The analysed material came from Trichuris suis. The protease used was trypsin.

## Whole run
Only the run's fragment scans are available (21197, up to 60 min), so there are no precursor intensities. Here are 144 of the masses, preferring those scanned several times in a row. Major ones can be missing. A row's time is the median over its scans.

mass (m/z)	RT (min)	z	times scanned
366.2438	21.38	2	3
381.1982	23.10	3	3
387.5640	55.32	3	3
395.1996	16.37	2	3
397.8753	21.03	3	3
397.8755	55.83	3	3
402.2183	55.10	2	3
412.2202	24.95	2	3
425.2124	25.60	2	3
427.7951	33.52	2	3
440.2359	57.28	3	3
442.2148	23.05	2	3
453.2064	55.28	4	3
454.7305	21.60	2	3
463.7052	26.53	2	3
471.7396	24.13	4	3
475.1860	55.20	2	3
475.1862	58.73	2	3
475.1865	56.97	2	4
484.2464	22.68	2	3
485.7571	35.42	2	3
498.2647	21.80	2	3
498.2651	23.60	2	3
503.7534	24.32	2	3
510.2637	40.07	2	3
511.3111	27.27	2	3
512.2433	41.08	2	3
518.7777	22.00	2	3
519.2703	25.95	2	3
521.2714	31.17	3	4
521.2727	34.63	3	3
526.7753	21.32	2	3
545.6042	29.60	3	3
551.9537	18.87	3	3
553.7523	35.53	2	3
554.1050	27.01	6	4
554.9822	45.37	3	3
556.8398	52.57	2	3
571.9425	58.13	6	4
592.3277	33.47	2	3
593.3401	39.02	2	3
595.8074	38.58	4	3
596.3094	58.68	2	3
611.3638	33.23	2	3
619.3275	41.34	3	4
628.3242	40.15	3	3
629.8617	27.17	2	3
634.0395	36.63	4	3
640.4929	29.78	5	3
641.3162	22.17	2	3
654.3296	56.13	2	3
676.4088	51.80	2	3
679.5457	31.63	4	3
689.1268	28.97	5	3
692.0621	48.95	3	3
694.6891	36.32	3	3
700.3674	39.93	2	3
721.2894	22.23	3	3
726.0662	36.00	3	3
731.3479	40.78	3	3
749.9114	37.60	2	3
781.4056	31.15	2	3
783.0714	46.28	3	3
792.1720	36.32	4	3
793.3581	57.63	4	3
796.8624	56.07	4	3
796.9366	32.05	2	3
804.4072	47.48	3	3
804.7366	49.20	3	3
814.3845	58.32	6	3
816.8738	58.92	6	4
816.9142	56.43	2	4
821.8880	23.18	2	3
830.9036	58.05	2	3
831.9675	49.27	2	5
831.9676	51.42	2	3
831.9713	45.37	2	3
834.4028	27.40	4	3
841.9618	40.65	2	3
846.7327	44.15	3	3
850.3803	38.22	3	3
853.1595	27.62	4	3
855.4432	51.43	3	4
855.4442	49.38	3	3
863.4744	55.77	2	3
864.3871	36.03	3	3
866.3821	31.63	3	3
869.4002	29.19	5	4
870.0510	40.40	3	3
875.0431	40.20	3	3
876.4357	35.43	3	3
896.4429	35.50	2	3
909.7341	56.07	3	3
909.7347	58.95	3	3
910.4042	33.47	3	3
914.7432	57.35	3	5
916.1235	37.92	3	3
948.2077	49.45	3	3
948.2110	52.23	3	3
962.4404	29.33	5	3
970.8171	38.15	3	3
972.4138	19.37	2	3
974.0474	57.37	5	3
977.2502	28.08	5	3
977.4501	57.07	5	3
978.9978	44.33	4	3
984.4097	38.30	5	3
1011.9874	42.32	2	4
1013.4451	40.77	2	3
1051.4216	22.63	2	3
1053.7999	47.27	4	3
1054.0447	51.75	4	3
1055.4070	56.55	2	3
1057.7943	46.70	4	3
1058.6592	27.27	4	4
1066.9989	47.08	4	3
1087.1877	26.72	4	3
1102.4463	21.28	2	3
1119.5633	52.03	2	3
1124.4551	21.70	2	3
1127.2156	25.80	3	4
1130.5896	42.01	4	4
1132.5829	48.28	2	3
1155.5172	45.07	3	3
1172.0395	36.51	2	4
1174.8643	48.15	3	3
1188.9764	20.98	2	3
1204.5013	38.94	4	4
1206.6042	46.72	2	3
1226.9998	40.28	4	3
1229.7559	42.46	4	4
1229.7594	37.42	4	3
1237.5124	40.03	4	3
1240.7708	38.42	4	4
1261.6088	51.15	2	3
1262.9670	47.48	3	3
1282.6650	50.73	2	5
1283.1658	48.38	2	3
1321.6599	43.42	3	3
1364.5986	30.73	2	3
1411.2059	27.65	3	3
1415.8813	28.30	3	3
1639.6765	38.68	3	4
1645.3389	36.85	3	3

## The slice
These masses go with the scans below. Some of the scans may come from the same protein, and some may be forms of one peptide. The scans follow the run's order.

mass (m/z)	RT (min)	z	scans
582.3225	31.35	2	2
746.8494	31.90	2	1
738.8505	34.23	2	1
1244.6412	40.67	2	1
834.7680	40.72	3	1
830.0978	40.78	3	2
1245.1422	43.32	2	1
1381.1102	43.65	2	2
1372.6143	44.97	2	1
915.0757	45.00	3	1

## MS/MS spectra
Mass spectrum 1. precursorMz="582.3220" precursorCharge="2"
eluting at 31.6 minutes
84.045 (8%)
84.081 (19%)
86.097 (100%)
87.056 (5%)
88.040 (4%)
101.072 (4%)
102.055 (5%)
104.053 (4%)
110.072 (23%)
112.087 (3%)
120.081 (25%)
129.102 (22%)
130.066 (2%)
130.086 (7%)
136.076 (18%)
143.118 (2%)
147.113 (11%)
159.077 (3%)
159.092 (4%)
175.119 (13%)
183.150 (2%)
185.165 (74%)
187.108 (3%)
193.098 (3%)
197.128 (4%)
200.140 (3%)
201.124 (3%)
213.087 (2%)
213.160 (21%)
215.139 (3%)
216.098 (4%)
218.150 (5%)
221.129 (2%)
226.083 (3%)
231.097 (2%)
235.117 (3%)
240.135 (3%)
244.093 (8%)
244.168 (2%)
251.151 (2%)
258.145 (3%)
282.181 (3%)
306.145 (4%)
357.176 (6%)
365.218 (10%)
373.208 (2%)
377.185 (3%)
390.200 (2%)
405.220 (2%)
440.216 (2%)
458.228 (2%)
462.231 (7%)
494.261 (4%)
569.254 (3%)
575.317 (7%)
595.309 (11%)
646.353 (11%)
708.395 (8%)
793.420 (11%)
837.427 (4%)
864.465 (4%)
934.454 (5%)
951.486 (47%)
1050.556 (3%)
Matched peaks: 175.119 y1, 462.231 y4, 575.317 y5, 646.353 y6, 793.420 y7, 864.465 y8, 951.486 y9, 1050.556 y10, 213.160 b2, 282.181 b3-18, 185.165 a2, 159.077 SA internal, 187.108 VS internal, 213.087 TE-18 internal, 231.097 TE internal, 240.135 VSA-18 internal, 258.145 VSA internal, 306.145 SAF internal, 377.185 SAFA internal, 84.045 imm(E-18), 86.097 imm(L/I), 102.055 imm(E), 112.087 imm(R-17), 120.081 imm(F)
First choice: LVSAFALGTER (98%)
Protein: Uncharacterized protein (M513_01126, A0A085MKZ7)

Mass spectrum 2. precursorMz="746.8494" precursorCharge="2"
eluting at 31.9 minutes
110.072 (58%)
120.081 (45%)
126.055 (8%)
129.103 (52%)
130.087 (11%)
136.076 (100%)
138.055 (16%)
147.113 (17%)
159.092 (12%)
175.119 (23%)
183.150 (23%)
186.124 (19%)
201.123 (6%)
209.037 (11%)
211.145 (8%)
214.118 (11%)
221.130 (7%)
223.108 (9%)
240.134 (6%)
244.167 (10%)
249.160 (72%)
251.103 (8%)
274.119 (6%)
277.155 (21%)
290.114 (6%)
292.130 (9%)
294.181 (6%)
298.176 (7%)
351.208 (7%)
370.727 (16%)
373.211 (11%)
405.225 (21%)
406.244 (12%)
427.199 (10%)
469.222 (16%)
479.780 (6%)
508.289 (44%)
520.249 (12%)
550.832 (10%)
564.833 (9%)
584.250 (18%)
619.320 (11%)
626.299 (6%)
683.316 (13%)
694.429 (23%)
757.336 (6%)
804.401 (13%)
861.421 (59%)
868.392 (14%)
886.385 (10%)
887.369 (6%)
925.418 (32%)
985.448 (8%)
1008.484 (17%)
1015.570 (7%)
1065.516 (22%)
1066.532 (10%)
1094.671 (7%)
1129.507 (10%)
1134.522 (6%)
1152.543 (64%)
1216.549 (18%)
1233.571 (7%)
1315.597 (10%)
Matched peaks: 175.119 y1, 469.222 y3, 584.250 y4, 683.316 y5, 868.392 y7, 925.418 y8, 1129.507 y10, 1216.549 y11, 277.155 b2, 405.225 y3-64, 520.249 y4-64, 619.320 y5-64, 804.401 y7-64, 861.421 y8-64, 1008.484 y9-64, 1065.516 y10-64, 1152.543 y11-64, 1315.597 y12-64, 249.160 a2, 274.119 SGF-18 internal, 292.130 SGF internal, 120.081 imm(F), 136.076 imm(Y)
First choice: IYSGFGGQVDFM(ox)R (99%)
Protein: Uncharacterized protein (M513_01126, A0A085MKZ7)

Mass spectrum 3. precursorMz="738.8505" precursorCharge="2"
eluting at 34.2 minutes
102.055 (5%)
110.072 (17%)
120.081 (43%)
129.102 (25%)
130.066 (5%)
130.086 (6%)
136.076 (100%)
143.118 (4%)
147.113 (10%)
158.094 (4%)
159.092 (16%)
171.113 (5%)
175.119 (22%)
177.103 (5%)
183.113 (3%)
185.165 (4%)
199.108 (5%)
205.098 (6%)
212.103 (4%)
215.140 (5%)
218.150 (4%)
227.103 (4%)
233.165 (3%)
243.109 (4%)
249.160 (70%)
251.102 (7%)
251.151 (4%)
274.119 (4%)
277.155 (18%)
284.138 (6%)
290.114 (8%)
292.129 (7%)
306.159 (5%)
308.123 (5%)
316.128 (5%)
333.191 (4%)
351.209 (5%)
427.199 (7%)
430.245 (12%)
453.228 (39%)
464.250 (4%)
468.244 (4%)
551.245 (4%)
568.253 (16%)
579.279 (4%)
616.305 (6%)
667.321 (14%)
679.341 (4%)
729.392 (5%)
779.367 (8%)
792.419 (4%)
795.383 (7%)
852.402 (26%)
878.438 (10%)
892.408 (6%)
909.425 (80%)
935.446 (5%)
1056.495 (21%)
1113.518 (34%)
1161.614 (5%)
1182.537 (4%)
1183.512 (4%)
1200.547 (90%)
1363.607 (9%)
Compared with scan 2, this peptide measures about 16.00 Da lighter. The peaks in common include that scan's b2 and y1. Moved by the same mass: that scan's y3 to 453.228, y4 to 568.253, y5 to 667.321, y7 to 852.402, y8 to 909.425.
Matched peaks: 175.119 y1, 306.159 y2, 453.228 y3, 568.253 y4, 667.321 y5, 795.383 y6, 852.402 y7, 909.425 y8, 1056.495 y9, 1113.518 y10, 1200.547 y11, 1363.607 y12, 277.155 b2, 158.094 y1-17, 1182.537 y11-18, 1183.512 y11-17, 249.160 a2, 177.103 GF-28 internal, 205.098 GF internal, 243.109 GGQ internal, 251.102 YS internal, 274.119 SGF-18 internal, 290.114 YSG-18 internal, 292.129 SGF internal, 308.123 YSG internal, 120.081 imm(F), 136.076 imm(Y)
First choice: IYSGFGGQVDFMR (99%)
Protein: Uncharacterized protein (M513_01126, A0A085MKZ7)

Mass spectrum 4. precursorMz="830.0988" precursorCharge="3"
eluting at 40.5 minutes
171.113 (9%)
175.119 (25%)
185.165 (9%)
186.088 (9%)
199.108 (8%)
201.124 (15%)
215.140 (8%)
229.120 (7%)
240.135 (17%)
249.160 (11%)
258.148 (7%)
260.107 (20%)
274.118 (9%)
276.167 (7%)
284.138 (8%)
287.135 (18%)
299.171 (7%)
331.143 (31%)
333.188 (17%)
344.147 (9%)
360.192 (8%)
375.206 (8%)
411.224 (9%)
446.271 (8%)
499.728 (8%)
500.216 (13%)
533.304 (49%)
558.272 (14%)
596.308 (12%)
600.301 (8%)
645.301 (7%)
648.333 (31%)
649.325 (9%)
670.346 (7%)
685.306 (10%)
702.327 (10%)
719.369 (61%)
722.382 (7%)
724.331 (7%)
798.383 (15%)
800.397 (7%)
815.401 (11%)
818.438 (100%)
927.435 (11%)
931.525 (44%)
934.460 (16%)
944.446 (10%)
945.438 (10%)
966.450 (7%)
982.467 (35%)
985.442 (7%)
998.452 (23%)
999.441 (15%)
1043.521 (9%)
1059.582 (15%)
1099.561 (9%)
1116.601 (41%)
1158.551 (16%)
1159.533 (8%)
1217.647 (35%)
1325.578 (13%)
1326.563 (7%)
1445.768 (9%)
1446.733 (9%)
Matched peaks: 175.119 y1, 276.167 y2, 333.188 y3, 446.271 y4, 533.304 y5, 648.333 y6, 719.369 y7, 360.192 y7(2+), 818.438 y8, 931.525 y9, 1059.582 y10, 1116.601 y11, 1217.647 y12, 1445.768 y14, 260.107 b2, 331.143 b3, 558.272 b5, 645.301 b6, 702.327 b7, 815.401 b8, 944.446 b9, 1043.521 b10, 1158.551 b11, 258.148 y5-18(2+), 1099.561 y11-17, 685.306 b7-17, 798.383 b8-17, 927.435 b9-17, 171.113 GI internal, 186.088 GQ internal, 201.124 SI internal, 215.140 IT internal, 229.120 EV internal, 287.135 TGQ internal, 299.171 AIN internal, 344.147 EVD internal
First choice: VC(cam)AINSGIEVDITGQIVADSIGTR (99%)
Protein: Uncharacterized protein (M513_01126, A0A085MKZ7)

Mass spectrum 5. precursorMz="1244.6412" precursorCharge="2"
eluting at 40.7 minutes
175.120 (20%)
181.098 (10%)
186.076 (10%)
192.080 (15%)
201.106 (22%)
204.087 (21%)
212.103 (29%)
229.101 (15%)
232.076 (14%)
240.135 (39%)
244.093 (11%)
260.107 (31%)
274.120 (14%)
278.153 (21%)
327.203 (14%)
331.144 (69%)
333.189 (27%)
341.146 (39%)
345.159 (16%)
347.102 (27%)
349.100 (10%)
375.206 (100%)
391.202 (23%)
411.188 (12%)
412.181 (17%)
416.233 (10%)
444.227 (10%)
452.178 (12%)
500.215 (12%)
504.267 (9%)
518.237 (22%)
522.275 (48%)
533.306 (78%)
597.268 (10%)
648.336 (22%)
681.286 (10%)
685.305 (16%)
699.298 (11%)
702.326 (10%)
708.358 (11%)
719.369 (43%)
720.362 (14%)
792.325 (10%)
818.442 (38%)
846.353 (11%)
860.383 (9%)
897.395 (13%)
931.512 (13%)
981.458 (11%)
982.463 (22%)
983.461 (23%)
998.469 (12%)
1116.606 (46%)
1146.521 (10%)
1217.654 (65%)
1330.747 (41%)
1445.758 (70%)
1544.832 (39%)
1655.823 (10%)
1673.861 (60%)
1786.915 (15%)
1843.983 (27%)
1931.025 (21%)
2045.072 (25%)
The same neutral mass as scan 4, in a different charge state and at about the same time. The peaks in common include that scan's y5, y6, y7, y8, y9, y11, y12 and y14.
Matched peaks: 175.120 y1, 333.189 y3, 533.306 y5, 648.336 y6, 719.369 y7, 818.442 y8, 931.512 y9, 1116.606 y11, 1217.654 y12, 1330.747 y13, 1445.758 y14, 1544.832 y15, 1673.861 y16, 1843.983 y18, 1931.025 y19, 2045.072 y20, 260.107 b2, 331.144 b3, 444.227 b4, 702.326 b7, 685.305 b7-17, 416.233 a4, 232.076 C(cam)A internal, 345.159 C(cam)AI internal
First choice: VC(cam)AINSGIEVDITGQIVADSIGTR (99%)
Protein: Uncharacterized protein (M513_01126, A0A085MKZ7)

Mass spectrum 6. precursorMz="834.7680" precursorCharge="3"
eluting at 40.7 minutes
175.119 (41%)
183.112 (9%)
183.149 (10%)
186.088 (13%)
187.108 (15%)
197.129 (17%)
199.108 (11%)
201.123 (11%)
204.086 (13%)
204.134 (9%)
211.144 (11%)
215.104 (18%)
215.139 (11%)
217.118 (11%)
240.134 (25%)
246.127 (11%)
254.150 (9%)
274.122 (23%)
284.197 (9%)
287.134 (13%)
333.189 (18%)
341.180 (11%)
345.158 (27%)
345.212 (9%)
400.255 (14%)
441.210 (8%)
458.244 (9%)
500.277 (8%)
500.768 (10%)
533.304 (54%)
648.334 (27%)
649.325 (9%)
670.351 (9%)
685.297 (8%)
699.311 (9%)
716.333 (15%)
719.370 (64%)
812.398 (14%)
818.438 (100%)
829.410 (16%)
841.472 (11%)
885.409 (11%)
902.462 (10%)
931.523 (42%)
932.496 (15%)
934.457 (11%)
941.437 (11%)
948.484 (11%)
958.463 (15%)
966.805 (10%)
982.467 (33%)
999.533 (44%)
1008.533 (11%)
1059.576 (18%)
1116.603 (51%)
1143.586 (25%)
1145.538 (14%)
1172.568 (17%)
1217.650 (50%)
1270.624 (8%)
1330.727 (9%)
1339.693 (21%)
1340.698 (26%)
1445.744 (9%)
Compared with scan 4, the neutral mass is about 14.01 Da heavier. Recurring here: scan 4's y6, y7, y8, y9, y10, y11, y12 and y14. Moved by the same mass: scan 4's b2 to 274.122, b3 to 345.158, b7 to 716.333, b8 to 829.410, b9 to 958.463.
Matched peaks: 175.119 y1, 333.189 y3, 533.304 y5, 648.334 y6, 719.370 y7, 818.438 y8, 931.523 y9, 1059.576 y10, 1116.603 y11, 1217.650 y12, 1330.727 y13, 1445.744 y14, 274.122 b2, 345.158 b3, 458.244 b4, 716.333 b7, 829.410 b8, 958.463 b9, 1172.568 b11, 699.311 b7-17, 812.398 b8-17, 941.437 b9-17, 246.127 a2, 183.112 SI-18 internal, 186.088 GQ internal, 187.108 VD-28 internal, 197.129 IT-18 internal, 201.123 SI internal, 215.104 VD internal, 215.139 IT internal, 284.197 IVA internal, 287.134 TGQ internal
First choice: VC(pam)AINSGIEVDITGQIVADSIGTR (75%); else none of these (25%)
Protein: Uncharacterized protein (M513_01126, A0A085MKZ7), if the peptide is right

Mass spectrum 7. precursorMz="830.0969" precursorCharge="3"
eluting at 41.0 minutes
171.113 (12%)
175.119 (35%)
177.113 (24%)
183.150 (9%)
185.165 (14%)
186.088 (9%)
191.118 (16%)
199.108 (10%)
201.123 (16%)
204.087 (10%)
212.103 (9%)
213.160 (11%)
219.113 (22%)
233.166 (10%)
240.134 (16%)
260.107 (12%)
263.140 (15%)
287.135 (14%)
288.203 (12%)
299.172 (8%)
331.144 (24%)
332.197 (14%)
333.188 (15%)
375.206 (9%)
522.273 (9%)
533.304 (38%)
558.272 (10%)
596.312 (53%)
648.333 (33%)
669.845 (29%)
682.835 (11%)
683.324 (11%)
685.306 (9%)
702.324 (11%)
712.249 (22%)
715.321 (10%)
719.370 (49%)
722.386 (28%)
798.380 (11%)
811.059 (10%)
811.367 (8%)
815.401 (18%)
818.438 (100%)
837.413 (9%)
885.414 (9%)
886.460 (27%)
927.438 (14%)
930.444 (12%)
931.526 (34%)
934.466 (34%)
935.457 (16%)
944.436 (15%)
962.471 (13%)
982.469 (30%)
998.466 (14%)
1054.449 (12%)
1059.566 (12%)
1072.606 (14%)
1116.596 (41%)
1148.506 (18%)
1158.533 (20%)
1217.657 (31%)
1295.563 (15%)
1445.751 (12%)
The same neutral mass as scan 5, in a different charge state and at about the same time. Recurring here: scan 5's y5, y6, y7, y8, y9, y11, y12 and y14.
Matched peaks: 175.119 y1, 333.188 y3, 533.304 y5, 648.333 y6, 719.370 y7, 818.438 y8, 931.526 y9, 1059.566 y10, 1116.596 y11, 1217.657 y12, 1445.751 y14, 260.107 b2, 331.144 b3, 558.272 b5, 702.324 b7, 815.401 b8, 1158.533 b11, 685.306 b7-17, 798.380 b8-17, 927.438 b9-17, 171.113 GI internal, 185.165 IV-28 internal, 186.088 GQ internal, 201.123 SI internal, 213.160 IV internal, 287.135 TGQ internal, 299.172 AIN internal
First choice: VC(cam)AINSGIEVDITGQIVADSIGTR (99%)
Protein: Uncharacterized protein (M513_01126, A0A085MKZ7)

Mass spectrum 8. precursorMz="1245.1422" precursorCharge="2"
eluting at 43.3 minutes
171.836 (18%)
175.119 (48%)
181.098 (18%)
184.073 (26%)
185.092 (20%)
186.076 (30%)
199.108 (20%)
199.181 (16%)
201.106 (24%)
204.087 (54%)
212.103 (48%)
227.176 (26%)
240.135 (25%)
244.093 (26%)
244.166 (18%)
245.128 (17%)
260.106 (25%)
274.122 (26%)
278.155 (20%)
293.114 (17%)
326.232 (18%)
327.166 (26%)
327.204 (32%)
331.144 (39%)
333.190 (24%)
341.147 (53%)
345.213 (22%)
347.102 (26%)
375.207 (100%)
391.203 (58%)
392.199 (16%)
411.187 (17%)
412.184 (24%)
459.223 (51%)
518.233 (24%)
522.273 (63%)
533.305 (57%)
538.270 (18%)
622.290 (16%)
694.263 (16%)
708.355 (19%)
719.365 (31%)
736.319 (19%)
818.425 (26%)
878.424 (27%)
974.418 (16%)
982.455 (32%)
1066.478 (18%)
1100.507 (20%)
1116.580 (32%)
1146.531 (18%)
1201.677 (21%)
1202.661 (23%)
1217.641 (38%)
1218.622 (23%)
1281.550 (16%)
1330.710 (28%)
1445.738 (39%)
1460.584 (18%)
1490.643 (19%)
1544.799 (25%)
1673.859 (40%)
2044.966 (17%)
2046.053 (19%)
Matched peaks: 175.119 y1, 333.190 y3, 533.305 y5, 719.365 y7, 818.425 y8, 1116.580 y11, 1217.641 y12, 1330.710 y13, 1445.738 y14, 1544.799 y15, 1673.859 y16, 260.106 b2, 331.144 b3
First choice: VC(cam)AINSGIEVDITGQIVADSIGTR as its M+1 isotope (90%); else VC(cam)AIN(deam)SGIEVDITGQIVADSIGTR (5%)
The extra dalton could be deamidation or an isotope peak.
Protein: Uncharacterized protein (M513_01126, A0A085MKZ7)

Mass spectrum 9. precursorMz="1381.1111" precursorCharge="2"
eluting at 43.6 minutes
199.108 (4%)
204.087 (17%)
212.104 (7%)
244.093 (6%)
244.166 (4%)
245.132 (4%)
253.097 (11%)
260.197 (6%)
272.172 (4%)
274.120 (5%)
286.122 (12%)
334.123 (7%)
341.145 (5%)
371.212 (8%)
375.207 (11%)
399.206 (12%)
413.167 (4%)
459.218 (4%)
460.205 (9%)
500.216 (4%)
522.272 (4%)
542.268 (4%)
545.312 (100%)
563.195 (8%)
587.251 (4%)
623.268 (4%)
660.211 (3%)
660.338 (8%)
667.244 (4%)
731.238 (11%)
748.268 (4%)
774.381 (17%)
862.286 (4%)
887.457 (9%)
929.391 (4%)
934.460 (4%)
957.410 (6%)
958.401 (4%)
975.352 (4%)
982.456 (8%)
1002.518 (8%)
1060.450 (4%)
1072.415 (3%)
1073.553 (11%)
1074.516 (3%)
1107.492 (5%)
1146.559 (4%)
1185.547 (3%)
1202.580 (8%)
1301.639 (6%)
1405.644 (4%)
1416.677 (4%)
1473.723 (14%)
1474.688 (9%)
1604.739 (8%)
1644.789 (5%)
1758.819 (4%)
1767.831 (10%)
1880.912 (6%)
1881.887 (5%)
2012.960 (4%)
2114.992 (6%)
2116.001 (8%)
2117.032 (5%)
Matched peaks: 260.197 y2, 545.312 y5, 660.338 y6, 774.381 y7, 887.457 y8, 1073.553 y9, 1202.580 y10, 1301.639 y11, 1416.677 y12, 1473.723 y13, 1604.739 y14, 1767.831 y15, 1880.912 y16, 334.123 b2, 563.195 b4, 748.268 b6, 1185.547 y10-17, 660.211 b5-17, 731.238 b6-17, 862.286 b7-17, 975.352 b8-17, 245.132 ML internal, 286.122 PGM internal, 399.206 PGMI internal
First choice: WM(ox)NDNAMLYMGDVEWINDPGMIK as its M+2 isotope (98%)
Protein: Uncharacterized protein (M513_01126, A0A085MKZ7)

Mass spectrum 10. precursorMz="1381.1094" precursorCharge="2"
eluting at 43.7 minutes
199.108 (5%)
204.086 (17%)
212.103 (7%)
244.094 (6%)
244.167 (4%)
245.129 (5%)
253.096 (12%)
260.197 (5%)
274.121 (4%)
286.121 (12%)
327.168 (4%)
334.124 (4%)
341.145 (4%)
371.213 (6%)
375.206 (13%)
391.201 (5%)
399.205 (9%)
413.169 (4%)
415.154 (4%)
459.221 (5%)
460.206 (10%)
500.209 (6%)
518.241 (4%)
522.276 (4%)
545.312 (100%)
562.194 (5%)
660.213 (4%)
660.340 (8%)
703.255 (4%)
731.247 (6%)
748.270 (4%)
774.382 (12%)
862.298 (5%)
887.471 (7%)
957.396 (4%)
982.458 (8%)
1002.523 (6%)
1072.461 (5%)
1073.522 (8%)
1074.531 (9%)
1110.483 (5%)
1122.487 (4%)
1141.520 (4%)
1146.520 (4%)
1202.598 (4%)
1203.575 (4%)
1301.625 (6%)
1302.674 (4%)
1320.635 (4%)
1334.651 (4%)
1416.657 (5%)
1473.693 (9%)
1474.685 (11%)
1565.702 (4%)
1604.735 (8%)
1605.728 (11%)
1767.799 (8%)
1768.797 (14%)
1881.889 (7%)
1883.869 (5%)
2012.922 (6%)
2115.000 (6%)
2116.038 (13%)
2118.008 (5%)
Matched peaks: 260.197 y2, 545.312 y5, 660.340 y6, 774.382 y7, 887.471 y8, 1202.598 y10, 1416.657 y12, 1473.693 y13, 1604.735 y14, 1767.799 y15, 334.124 b2, 748.270 b6, 660.213 b5-17, 731.247 b6-17, 862.298 b7-17, 286.121 PGM internal, 399.205 PGMI internal, 415.154 NDNA internal, 1474.685 y13 iso1, 1605.728 y14 iso1, 1768.797 y15 iso1
First choice: WM(ox)NDNAMLYMGDVEWINDPGMIK as its M+2 isotope (70%); else WM(ox)NDNAMLYMGDVEWIN(deam)DPGMIK as its M+1 isotope (25%)
The extra dalton could be deamidation or an isotope peak.
Protein: Uncharacterized protein (M513_01126, A0A085MKZ7)

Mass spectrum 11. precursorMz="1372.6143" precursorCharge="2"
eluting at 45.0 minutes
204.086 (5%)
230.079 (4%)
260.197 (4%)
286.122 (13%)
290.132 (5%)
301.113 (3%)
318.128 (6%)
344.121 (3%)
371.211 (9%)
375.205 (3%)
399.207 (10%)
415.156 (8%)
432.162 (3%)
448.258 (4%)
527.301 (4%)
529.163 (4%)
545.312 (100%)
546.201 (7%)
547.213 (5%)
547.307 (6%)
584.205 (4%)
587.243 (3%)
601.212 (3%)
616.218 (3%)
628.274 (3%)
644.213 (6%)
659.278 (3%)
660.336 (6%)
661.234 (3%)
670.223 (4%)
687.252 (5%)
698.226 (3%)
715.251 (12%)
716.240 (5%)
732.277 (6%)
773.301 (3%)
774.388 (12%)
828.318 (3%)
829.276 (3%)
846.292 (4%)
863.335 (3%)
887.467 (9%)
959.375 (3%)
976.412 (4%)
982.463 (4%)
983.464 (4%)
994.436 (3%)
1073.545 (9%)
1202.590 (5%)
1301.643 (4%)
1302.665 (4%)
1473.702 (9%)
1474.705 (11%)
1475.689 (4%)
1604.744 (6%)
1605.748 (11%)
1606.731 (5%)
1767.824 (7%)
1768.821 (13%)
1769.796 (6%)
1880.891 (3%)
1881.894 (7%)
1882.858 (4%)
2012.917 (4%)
Matched peaks: 260.197 y2, 448.258 y4, 545.312 y5, 660.336 y6, 774.388 y7, 887.467 y8, 1073.545 y9, 1202.590 y10, 1301.643 y11, 1473.702 y13, 1604.744 y14, 1767.824 y15, 1880.891 y16, 318.128 b2, 661.234 b5, 732.277 b6, 976.412 b8, 644.213 b5-17, 715.251 b6-17, 846.292 b7-17, 959.375 b8-17, 290.132 a2, 230.079 ND internal, 286.122 PGM internal, 301.113 DNA internal, 344.121 NDN internal, 399.207 PGMI internal, 415.156 NDNA internal, 1474.705 y13 iso1, 1605.748 y14 iso1, 1768.821 y15 iso1, 1881.894 y16 iso1
First choice: WMNDNAMLYMGDVEWINDPGMIK as its M+1 isotope (99%)
Protein: Uncharacterized protein (M513_01126, A0A085MKZ7)

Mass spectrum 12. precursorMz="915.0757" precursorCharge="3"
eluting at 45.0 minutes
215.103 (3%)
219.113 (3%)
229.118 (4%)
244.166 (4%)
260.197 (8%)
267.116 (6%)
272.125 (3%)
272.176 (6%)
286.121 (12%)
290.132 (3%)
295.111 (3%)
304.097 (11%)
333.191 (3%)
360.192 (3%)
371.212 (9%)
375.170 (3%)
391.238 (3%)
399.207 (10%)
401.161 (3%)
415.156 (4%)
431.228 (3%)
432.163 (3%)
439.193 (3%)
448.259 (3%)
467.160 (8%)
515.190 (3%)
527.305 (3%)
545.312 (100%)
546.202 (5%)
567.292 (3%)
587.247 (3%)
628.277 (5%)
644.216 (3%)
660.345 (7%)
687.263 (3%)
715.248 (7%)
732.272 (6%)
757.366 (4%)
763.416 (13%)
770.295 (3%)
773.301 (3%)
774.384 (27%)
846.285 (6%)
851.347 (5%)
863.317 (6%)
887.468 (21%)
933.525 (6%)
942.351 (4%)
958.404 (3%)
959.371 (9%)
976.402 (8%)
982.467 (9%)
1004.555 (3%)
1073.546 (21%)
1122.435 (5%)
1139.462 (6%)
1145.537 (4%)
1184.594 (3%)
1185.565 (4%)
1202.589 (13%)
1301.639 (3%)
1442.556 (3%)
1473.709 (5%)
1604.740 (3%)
Matched peaks: 260.197 y2, 391.238 y3, 448.259 y4, 545.312 y5, 660.345 y6, 774.384 y7, 887.468 y8, 1073.546 y9, 1202.589 y10, 1473.709 y13, 1604.740 y14, 732.272 b6, 863.317 b7, 976.402 b8, 1139.462 b9, 1442.556 b12, 431.228 y4-17, 1185.565 y10-17, 644.216 b5-17, 715.248 b6-17, 846.285 b7-17, 959.371 b8-17, 1122.435 b9-17, 290.132 a2, 215.103 DV internal, 229.118 VE internal, 267.116 YM-28 internal, 272.125 GDV internal, 286.121 PGM internal, 295.111 YM internal, 304.097 MGD internal, 399.207 PGMI internal, 415.156 NDNA internal, 467.160 YMGD internal
First choice: WMNDNAMLYMGDVEWINDPGMIK (99%)
Protein: Uncharacterized protein (M513_01126, A0A085MKZ7)

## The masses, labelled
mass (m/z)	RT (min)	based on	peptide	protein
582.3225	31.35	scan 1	LVSAFALGTER	Uncharacterized protein (A0A085MKZ7)
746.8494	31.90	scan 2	IYSGFGGQVDFM(ox)R	Uncharacterized protein (A0A085MKZ7)
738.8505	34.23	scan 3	IYSGFGGQVDFMR	Uncharacterized protein (A0A085MKZ7)
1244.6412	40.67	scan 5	VC(cam)AINSGIEVDITGQIVADSIGTR	Uncharacterized protein (A0A085MKZ7)
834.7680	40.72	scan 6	VC(pam)AINSGIEVDITGQIVADSIGTR (uncertain)	Uncharacterized protein (A0A085MKZ7), if the peptide is right
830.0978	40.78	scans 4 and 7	VC(cam)AINSGIEVDITGQIVADSIGTR	Uncharacterized protein (A0A085MKZ7)
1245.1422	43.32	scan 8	VC(cam)AINSGIEVDITGQIVADSIGTR as its M+1 isotope	Uncharacterized protein (A0A085MKZ7)
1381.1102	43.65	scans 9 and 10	WM(ox)NDNAMLYMGDVEWINDPGMIK as its M+2 isotope	Uncharacterized protein (A0A085MKZ7)
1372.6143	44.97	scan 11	WMNDNAMLYMGDVEWINDPGMIK as its M+1 isotope	Uncharacterized protein (A0A085MKZ7)
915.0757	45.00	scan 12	WMNDNAMLYMGDVEWINDPGMIK	Uncharacterized protein (A0A085MKZ7)

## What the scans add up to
- Scans 1, 2, 3, 4, 5, 7, 8, 9, 10, 11 and 12: 4 peptides of Uncharacterized protein (M513_01126, A0A085MKZ7). These scans cover residues 297-307, 311-333 and 338-374 of its 469 residues. Scan 6 may belong here too.